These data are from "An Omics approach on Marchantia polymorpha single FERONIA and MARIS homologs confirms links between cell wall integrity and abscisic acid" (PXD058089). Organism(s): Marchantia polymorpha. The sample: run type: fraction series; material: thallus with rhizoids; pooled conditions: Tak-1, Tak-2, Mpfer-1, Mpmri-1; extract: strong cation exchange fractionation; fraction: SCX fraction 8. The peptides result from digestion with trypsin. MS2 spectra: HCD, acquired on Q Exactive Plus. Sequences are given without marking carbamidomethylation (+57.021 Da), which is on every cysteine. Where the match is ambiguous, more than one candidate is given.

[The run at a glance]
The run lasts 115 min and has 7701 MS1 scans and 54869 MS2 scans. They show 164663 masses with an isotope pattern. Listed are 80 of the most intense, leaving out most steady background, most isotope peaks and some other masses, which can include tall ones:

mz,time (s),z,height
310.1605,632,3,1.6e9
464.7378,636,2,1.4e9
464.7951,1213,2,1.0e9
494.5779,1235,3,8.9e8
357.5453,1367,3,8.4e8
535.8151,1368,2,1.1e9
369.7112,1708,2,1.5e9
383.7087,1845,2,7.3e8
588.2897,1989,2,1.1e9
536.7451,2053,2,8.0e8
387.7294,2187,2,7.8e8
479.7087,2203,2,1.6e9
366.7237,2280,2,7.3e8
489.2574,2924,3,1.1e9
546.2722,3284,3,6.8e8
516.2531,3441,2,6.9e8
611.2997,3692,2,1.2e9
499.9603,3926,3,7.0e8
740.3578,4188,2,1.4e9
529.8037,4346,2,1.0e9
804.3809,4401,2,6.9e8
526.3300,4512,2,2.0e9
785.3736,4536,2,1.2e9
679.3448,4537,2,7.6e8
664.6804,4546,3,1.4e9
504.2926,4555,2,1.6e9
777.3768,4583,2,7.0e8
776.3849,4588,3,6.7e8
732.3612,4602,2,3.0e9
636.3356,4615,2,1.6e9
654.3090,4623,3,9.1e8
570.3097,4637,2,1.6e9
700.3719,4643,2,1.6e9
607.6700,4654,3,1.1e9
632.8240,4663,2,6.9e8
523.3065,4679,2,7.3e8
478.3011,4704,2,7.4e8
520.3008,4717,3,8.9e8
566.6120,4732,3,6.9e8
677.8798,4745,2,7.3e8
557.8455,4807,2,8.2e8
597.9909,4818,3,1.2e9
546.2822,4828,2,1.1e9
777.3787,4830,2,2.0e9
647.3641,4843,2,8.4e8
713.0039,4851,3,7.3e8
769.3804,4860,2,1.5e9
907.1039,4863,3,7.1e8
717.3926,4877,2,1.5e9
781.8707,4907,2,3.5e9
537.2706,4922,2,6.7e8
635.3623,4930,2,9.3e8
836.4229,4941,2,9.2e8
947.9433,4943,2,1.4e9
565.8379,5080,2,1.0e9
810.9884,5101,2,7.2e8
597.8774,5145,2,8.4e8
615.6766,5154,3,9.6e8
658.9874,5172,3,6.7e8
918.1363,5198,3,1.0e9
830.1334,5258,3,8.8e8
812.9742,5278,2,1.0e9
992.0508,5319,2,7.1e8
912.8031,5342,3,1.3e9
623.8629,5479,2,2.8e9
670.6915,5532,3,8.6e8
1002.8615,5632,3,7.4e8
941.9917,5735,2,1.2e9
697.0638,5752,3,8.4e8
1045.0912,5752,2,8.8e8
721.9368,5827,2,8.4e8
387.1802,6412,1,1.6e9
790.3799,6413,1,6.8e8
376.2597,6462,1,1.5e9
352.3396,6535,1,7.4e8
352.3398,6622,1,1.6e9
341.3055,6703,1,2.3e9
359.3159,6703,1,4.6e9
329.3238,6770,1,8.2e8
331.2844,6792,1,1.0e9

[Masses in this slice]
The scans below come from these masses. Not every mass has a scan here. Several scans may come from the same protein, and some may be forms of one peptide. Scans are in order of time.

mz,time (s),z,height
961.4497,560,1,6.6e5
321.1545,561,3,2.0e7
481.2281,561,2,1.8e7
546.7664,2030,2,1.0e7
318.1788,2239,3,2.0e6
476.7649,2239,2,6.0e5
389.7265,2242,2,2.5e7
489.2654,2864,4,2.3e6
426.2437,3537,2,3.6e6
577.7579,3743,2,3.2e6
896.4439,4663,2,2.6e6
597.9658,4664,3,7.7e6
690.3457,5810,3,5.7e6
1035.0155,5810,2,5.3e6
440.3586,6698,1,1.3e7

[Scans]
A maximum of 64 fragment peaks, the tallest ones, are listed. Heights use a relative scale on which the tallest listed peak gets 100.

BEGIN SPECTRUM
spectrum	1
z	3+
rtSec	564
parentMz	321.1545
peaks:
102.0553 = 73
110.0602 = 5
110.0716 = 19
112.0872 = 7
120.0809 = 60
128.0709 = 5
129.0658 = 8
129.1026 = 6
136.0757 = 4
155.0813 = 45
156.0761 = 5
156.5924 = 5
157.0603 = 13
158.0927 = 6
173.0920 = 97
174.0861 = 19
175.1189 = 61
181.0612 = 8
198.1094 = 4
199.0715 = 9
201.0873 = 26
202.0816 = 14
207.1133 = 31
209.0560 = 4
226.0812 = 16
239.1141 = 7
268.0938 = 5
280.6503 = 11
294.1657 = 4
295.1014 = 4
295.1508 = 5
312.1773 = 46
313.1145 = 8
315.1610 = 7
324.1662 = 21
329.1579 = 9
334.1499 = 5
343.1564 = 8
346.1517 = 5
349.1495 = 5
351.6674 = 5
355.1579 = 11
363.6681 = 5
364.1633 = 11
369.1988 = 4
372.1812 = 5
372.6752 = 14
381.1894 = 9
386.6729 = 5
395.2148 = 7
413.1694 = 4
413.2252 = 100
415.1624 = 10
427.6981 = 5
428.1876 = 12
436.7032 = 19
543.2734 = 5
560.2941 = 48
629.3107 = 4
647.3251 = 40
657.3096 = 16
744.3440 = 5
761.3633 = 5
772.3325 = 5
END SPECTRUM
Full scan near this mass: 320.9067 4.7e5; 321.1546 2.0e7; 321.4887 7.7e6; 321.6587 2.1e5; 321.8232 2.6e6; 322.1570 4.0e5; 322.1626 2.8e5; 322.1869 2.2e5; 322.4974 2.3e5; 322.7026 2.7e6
Fragment annotation: y1 (175.12); y2 (312.18); y2^2 (156.59); y3 (413.23); y3^2 (207.11); y4 (560.29); y4^2 (280.65); y5 (647.33); y5^2 (324.17); y6 (761.36); y6^2 (381.19); b2 (201.09); y1-17 (158.09); y2-18 (294.17); y2-17 (295.15); y3-18 (395.21); y3-18^2 (198.11); y5-18 (629.31); y5-18^2 (315.16); y6-17 (744.34); y6-18^2 (372.18); y6-17^2 (372.68); y7-18^2 (436.70); a2 (173.09); internal-NS-28 (174.09); internal-NS (202.08); internal-TH (239.11); internal-NSF (349.15); E immonium (102.06); H immonium (110.07); R-17 immonium (112.09); F immonium (120.08)
Sequence: AENSFTHR
Reliability: 0.99

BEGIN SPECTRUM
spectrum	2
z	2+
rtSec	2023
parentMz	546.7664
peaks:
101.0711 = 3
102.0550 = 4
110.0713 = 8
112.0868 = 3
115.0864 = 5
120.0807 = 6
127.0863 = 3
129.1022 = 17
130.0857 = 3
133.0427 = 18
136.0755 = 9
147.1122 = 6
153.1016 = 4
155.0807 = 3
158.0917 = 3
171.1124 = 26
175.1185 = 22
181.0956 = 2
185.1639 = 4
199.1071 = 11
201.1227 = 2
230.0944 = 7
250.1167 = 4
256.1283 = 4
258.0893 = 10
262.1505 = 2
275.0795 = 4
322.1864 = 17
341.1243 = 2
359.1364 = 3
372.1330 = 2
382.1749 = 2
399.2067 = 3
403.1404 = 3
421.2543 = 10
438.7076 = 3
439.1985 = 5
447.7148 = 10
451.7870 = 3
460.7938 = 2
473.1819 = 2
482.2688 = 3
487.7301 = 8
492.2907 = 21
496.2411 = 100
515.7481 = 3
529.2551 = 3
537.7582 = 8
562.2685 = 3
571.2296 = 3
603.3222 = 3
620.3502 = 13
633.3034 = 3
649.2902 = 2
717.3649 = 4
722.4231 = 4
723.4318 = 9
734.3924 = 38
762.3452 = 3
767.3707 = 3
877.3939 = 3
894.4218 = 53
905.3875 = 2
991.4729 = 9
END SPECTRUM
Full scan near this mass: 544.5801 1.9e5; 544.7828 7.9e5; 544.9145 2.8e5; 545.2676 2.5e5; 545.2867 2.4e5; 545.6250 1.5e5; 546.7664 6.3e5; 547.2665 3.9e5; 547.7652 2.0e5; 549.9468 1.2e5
Fragment annotation: y1 (175.12); y2 (322.19); y3 (421.25); y4 (492.29); y5 (620.35); y6 (734.39); y7 (894.42); y7^2 (447.71); y8 (991.47); y8^2 (496.24); b2 (199.11); b3 (359.14); b4 (473.18); y1-17 (158.09); y5-17 (603.32); y6-17 (717.36); y7-17 (877.39); y7-17^2 (439.20); y8-17^2 (487.73); b2-18 (181.10); b3-18 (341.12); a2 (171.11); precursor-18^2 (537.76); internal-PC-28 (230.09); internal-PC (258.09); internal-CN (275.08); internal-PCN (372.13); internal-CNQ (403.14); internal-PCNQA (571.23); Q immonium (101.07); R-17 immonium (112.09); F immonium (120.08); C(cam) immonium (133.04)
Sequence: TPCNQAVFR
Reliability: 0.99

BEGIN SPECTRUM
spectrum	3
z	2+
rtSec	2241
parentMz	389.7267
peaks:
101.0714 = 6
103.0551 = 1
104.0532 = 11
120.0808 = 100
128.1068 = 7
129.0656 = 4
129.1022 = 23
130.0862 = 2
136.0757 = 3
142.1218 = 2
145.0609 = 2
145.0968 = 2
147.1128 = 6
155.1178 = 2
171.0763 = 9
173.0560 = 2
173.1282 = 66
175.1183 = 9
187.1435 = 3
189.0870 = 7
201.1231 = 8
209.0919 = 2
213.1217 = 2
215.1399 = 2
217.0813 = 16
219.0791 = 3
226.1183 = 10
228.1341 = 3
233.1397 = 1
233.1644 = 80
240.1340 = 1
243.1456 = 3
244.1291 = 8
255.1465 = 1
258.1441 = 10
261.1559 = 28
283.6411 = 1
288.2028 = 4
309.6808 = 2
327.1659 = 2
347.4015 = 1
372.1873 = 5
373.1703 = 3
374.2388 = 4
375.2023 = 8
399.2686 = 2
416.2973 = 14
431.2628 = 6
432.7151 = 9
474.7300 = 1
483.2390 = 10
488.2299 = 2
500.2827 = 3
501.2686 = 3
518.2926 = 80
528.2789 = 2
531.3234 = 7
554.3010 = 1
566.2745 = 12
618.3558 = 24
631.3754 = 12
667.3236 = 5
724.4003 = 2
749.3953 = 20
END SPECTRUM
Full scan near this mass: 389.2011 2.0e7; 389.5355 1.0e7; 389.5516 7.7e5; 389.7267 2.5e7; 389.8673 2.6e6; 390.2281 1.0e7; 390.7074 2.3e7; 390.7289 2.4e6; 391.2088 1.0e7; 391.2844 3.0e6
Fragment annotation: y1 (147.11); y3 (374.24); y4 (431.26); y6 (631.38); b2 (261.16); b5 (518.29); y1-18 (129.10); y1-17 (130.09); y2-17 (244.13); y5-17 (501.27); b2-18 (243.15); b5-18 (500.28); a2 (233.16); internal-SG (145.06); internal-LN (228.13); internal-ISG-18 (240.13); internal-ISG (258.14); internal-SGLN (372.19); F immonium (120.08)
Sequence: FISGLNK
Reliability: 0.99
Looks chimeric with: TVTDMSDKLR/3 at m/z 389.20, with y1 (175.12); b2 (201.12); y2 (288.20); y3 (416.30); y4 (531.32); y5 (618.36); y6 (749.40)

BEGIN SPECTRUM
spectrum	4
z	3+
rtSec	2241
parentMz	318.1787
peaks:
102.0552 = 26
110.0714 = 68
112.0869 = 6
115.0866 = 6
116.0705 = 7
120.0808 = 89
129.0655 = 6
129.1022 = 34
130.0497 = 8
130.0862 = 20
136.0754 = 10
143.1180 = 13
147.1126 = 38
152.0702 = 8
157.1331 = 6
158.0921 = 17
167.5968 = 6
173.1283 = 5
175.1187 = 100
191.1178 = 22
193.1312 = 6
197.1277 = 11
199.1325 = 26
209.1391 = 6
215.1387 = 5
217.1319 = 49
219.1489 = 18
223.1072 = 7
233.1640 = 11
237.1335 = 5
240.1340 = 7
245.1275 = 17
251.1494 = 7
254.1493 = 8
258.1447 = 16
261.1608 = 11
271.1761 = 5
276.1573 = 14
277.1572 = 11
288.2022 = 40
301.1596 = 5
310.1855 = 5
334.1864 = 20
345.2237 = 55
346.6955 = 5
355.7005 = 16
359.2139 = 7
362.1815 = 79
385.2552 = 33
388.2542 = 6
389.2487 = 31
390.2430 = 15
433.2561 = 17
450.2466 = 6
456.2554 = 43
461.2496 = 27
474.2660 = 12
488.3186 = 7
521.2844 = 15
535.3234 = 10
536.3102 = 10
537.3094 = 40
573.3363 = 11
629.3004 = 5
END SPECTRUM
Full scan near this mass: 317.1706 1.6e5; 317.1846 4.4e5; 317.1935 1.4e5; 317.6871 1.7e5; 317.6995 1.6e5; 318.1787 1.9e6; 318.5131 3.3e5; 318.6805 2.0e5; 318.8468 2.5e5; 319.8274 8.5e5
Fragment annotation: y1 (175.12); y2 (288.20); y3 (345.22); y4 (474.27); y5 (573.34); y6^2 (355.70); b4^2 (240.13); y1-17 (158.09); y2-17 (271.18); y4-18 (456.26); y6-18^2 (346.70); b3-18 (362.18); b4-18 (461.25); a1 (102.06); a2 (215.14); internal-HV-28 (209.14); internal-HV (237.13); internal-LH (251.15); H immonium (110.07); R-17 immonium (112.09)
Sequence: ELHVEGIR
Reliability: 0.99

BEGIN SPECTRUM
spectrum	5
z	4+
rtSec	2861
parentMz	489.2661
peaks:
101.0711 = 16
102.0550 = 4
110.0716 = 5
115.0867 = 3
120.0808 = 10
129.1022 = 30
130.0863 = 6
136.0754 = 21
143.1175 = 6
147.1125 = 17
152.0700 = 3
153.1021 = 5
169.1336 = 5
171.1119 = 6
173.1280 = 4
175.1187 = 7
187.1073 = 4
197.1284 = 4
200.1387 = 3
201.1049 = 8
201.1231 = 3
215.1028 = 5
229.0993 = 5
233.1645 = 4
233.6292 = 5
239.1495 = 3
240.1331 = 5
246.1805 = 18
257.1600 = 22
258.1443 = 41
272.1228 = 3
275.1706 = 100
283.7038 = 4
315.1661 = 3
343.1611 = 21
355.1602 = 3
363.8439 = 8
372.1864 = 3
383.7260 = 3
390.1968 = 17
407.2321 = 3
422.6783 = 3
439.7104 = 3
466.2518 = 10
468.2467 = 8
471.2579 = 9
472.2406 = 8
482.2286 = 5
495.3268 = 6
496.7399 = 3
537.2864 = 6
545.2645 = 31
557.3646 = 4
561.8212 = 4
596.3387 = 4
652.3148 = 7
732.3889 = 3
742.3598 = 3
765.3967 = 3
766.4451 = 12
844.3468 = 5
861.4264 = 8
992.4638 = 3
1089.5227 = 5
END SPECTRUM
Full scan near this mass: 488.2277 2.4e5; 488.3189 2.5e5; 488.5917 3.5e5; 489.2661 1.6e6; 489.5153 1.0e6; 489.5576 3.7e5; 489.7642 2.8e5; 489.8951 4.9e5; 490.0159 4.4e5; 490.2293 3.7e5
Fragment annotation: y1 (147.11); y2 (246.18); y7 (732.39); y8 (861.43); y9 (992.46); y9^2 (496.74); y10 (1089.52); y10^2 (545.26); y10^3 (363.84); y12^2 (652.31); b2 (171.11); b5 (495.33); b8 (766.45); b8^2 (383.73); y1-18 (129.10); y1-17 (130.09); b2-18 (153.10); a2 (143.12); internal-VGD (272.12); internal-EGGK (372.19); internal-PVVGD (468.25); E immonium (102.06)
Sequence: VAKPVVGDVPMEEGGKDVK
Reliability: 0.90

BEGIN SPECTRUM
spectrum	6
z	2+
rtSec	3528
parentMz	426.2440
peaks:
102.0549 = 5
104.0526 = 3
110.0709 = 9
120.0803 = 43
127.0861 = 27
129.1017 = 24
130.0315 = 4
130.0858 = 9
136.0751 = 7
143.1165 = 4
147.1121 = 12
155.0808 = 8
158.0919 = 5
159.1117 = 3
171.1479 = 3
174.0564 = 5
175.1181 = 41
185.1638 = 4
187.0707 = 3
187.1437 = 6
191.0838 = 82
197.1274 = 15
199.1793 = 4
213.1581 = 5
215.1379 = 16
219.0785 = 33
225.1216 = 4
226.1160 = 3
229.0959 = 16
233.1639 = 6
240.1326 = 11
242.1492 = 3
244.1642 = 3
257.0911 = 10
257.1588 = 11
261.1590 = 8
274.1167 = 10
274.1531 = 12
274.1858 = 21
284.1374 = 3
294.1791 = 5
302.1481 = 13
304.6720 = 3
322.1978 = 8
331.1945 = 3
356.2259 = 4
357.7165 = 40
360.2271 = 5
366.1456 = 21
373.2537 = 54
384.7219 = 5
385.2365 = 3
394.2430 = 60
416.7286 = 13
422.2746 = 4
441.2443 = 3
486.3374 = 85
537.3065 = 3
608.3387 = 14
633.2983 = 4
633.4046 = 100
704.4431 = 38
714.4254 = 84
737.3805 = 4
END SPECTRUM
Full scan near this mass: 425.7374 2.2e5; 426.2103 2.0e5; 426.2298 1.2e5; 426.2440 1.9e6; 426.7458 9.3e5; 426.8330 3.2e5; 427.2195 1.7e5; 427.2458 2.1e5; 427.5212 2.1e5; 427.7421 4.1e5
Fragment annotation: y1 (175.12); y2 (274.19); y3 (373.25); y4 (486.34); y5 (633.40); y6 (704.44); b2 (219.08); b3 (366.15); y1-17 (158.09); y2-17 (257.16); y3-17 (356.23); b2-64 (155.08); b3-64 (302.15); a2 (191.08); precursor-64^2 (394.24); internal-LV-28 (185.16); internal-LV (213.16); internal-FL-28 (233.16); internal-FL (261.16); internal-FLV (360.23); M immonium (104.05); F immonium (120.08)
Sequence: M[+15.9949]AFLVVR
Reliability: 0.99

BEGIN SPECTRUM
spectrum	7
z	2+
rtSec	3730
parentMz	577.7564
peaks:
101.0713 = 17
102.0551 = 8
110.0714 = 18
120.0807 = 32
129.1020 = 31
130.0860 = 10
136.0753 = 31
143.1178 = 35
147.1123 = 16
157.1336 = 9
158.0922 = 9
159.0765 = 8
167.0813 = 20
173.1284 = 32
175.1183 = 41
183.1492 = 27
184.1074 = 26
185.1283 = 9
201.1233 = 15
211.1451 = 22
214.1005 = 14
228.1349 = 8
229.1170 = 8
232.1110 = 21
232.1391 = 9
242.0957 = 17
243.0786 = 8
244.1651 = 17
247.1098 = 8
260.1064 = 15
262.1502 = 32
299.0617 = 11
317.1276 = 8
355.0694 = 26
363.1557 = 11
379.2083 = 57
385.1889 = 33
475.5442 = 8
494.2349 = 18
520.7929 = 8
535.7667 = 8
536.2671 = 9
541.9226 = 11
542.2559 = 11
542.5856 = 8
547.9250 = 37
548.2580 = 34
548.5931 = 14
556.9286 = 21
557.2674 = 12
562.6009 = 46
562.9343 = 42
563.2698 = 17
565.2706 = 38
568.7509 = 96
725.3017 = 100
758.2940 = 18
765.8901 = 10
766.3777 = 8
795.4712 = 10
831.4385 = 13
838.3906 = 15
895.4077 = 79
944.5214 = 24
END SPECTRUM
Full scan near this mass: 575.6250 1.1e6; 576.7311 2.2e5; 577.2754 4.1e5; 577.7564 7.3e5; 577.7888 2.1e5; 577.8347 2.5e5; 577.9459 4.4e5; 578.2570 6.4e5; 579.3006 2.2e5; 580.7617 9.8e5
Fragment annotation: y1 (175.12); y2 (232.14); y3 (379.21); y4 (494.23); y5 (565.27); y6 (725.30); y6^2 (363.16); y7 (838.39); y8 (895.41); b2 (260.11); b3 (317.13); y1-17 (158.09); b2-18 (242.10); b2-17 (243.08); b7-18 (758.29); a1 (101.07); a2 (232.11); precursor-18^2 (568.75); F immonium (120.08)
Sequence: QMGICADFGR
Reliability: 0.99

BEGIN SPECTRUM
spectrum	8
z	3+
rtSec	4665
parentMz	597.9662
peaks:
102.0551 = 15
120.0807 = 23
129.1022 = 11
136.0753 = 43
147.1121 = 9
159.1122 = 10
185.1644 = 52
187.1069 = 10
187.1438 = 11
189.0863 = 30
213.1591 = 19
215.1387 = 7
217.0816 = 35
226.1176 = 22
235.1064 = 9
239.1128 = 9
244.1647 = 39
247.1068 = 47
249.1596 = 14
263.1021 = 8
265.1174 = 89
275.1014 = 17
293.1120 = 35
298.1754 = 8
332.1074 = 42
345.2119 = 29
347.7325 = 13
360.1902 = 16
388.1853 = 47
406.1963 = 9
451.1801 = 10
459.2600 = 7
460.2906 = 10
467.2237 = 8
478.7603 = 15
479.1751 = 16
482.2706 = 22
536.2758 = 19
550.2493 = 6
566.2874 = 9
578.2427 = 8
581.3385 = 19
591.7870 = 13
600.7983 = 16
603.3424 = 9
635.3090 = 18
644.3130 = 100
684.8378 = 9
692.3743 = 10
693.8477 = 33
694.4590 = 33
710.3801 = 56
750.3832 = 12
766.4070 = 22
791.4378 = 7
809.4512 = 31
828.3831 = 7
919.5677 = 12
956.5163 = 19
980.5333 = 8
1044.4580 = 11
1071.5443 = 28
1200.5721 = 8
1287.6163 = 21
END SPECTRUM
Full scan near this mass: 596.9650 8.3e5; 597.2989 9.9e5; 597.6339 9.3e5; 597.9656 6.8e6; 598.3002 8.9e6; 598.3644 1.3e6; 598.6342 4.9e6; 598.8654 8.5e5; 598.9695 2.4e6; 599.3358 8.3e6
Fragment annotation: y1 (147.11); y2 (244.16); y3 (345.21); y4 (482.27); y5 (581.34); y6 (710.38); y7 (809.45); y8 (956.52); y8^2 (478.76); y9 (1071.54); y9^2 (536.28); y10^2 (600.80); y11 (1287.62); y11^2 (644.31); y12^2 (693.85); y13^2 (750.38); b2 (293.11); b3 (406.20); y1-18 (129.10); y6-18 (692.37); y7-18 (791.44); y10-18^2 (591.79); y11-18^2 (635.31); y12-18^2 (684.84); b2-18 (275.10); b3-18 (388.19); a1 (102.06); a2 (265.12); internal-VS-28 (159.11); internal-LV-28 (185.16); internal-VS (187.11); internal-SE-28 (189.09); internal-LV (213.16); internal-SE (217.08); internal-DF-28 (235.11); internal-HT (239.11); internal-DF (263.10); internal-SED (332.11); internal-EVHT (467.22); internal-SEDF (479.18); F immonium (120.08); Y immonium (136.08)
Sequence: EYLVSEDFVEVHTPK
Reliability: 0.99

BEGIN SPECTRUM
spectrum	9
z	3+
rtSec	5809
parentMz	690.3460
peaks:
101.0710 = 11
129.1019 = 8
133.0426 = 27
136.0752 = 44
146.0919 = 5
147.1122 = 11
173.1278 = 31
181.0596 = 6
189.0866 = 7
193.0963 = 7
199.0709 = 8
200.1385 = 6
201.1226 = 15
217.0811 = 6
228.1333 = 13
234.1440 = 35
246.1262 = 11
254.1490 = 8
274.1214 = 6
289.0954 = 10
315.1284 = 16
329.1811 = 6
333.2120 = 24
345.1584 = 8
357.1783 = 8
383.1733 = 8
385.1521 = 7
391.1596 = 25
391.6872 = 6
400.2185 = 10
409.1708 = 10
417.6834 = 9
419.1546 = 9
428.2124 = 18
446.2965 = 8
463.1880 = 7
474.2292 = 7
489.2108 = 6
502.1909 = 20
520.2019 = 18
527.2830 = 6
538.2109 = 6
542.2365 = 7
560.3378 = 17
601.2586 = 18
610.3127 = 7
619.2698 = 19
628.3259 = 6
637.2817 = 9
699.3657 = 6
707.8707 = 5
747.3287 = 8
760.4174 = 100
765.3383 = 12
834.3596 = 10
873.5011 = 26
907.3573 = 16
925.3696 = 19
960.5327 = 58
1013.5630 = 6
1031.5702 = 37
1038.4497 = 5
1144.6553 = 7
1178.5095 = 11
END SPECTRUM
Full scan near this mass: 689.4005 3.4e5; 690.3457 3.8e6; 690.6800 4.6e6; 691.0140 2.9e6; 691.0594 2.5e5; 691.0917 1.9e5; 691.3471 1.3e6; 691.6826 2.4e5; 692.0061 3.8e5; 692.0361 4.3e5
Fragment annotation: y1 (147.11); y2 (234.14); y3 (333.21); y4 (446.30); y5 (560.34); y7 (760.42); y8 (873.50); y9 (960.53); y10 (1031.57); y11 (1144.66); b2 (217.08); b5 (538.21); b6 (637.28); b7 (765.34); b8 (925.37); b9 (1038.45); y1-18 (129.10); y10-18 (1013.56); y13-18^2 (707.87); b2-18 (199.07); b4-18 (419.15); b5-18 (520.20); b6-18 (619.27); b7-18 (747.33); b8-18 (907.36); b11-18 (1178.51); a2 (189.09); internal-TV-28 (173.13); internal-VQ-28 (200.14); internal-TV (201.12); internal-VQ (228.13); internal-CL-28 (246.13); internal-CL (274.12); internal-QC (289.10); internal-AEN (315.13); internal-TVQ (329.18); internal-CLA (345.16); internal-ENI (357.18); internal-SGYT (409.17); internal-IAEN (428.21); internal-TVQC (489.21); Q immonium (101.07); C(cam) immonium (133.04); Y immonium (136.08)
Sequence: ESGYTVQCLASIAENIVSK
Reliability: 0.99

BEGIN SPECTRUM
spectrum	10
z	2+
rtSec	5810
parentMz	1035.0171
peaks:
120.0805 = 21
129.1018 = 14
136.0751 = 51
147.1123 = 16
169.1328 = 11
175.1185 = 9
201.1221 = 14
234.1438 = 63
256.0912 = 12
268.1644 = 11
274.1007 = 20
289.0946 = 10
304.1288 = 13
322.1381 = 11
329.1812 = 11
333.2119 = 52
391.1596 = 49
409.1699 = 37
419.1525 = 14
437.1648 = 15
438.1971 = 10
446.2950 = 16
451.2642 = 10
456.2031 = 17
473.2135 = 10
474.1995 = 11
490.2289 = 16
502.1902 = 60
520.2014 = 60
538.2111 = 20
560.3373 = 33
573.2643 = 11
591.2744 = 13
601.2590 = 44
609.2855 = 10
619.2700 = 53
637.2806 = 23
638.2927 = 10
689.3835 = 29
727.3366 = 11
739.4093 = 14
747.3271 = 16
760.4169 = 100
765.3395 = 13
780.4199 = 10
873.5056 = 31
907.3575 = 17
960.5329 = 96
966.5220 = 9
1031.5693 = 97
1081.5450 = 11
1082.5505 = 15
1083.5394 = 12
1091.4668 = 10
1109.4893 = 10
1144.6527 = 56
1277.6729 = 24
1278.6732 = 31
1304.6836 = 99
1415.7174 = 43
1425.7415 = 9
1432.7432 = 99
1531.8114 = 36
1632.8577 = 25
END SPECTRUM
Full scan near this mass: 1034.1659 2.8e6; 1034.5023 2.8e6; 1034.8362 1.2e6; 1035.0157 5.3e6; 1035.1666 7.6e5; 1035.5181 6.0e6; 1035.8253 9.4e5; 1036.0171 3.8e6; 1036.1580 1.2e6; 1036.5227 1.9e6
Same neutral mass as scan 9, at another charge and at about the same time. Recurring here: scan 9's y3, y4, y5, y7, y8, y9, y10 and y11.
Fragment annotation: y1 (147.11); y2 (234.14); y3 (333.21); y4 (446.30); y5 (560.34); y6 (689.38); y7 (760.42); y8 (873.51); y9 (960.53); y10 (1031.57); y11 (1144.65); y12 (1304.68); y13 (1432.74); y14 (1531.81); y15 (1632.86); b3 (274.10); b4 (437.16); b5 (538.21); b6 (637.28); b7 (765.34); b10 (1109.49); y1-18 (129.10); y13-17 (1415.72); b3-18 (256.09); b4-18 (419.15); b5-18 (520.20); b6-18 (619.27); b7-18 (747.33); b8-18 (907.36); a4 (409.17); a6 (609.29); internal-TV (201.12); internal-QC (289.09); internal-GYT-18 (304.13); internal-GYT (322.14); internal-TVQ (329.18); internal-QCLA (473.21); Y immonium (136.08)
Sequence: ESGYTVQCLASIAENIVSK
Reliability: 0.99

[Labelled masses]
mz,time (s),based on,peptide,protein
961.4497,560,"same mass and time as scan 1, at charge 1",AENSFTHR,aspartate--tRNA ligase (A0AAF6B867)
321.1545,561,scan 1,AENSFTHR,aspartate--tRNA ligase (A0AAF6B867)
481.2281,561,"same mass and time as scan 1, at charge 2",AENSFTHR,aspartate--tRNA ligase (A0AAF6B867)
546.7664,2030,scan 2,TPCNQAVFR,aspartate--tRNA ligase (A0AAF6B867)
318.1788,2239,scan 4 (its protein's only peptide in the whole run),ELHVEGIR,ASCH domain-containing protein (A0AAF6AVP1) (rests on one peptide)
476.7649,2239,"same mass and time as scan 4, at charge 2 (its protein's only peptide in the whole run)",ELHVEGIR,ASCH domain-containing protein (A0AAF6AVP1) (rests on one peptide)
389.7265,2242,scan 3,FISGLNK,aspartate--tRNA ligase (A0AAF6B867)
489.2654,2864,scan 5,VAKPVVGDVPMEEGGKDVK,aspartate--tRNA ligase (A0AAF6B867)
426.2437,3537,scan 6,M[+15.9949]AFLVVR,aspartate--tRNA ligase (A0AAF6B867)
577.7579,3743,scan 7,QMGICADFGR,aspartate--tRNA ligase (A0AAF6B867)
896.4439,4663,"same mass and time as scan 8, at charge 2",EYLVSEDFVEVHTPK,aspartate--tRNA ligase (A0AAF6B867)
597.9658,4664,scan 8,EYLVSEDFVEVHTPK,aspartate--tRNA ligase (A0AAF6B867)
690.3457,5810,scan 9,ESGYTVQCLASIAENIVSK,aspartate--tRNA ligase (A0AAF6B867)
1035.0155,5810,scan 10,ESGYTVQCLASIAENIVSK,aspartate--tRNA ligase (A0AAF6B867)
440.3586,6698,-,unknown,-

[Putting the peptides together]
- Scans 1, 2, 3, 5, 6, 7, 8, 9 and 10: 8 peptides of aspartate--tRNA ligase (Mp_4g09670, A0AAF6B867). These scans cover residues 6-24, 113-138, 143-149, 232-240, 251-265, 298-307 and 317-324 of its 544 residues.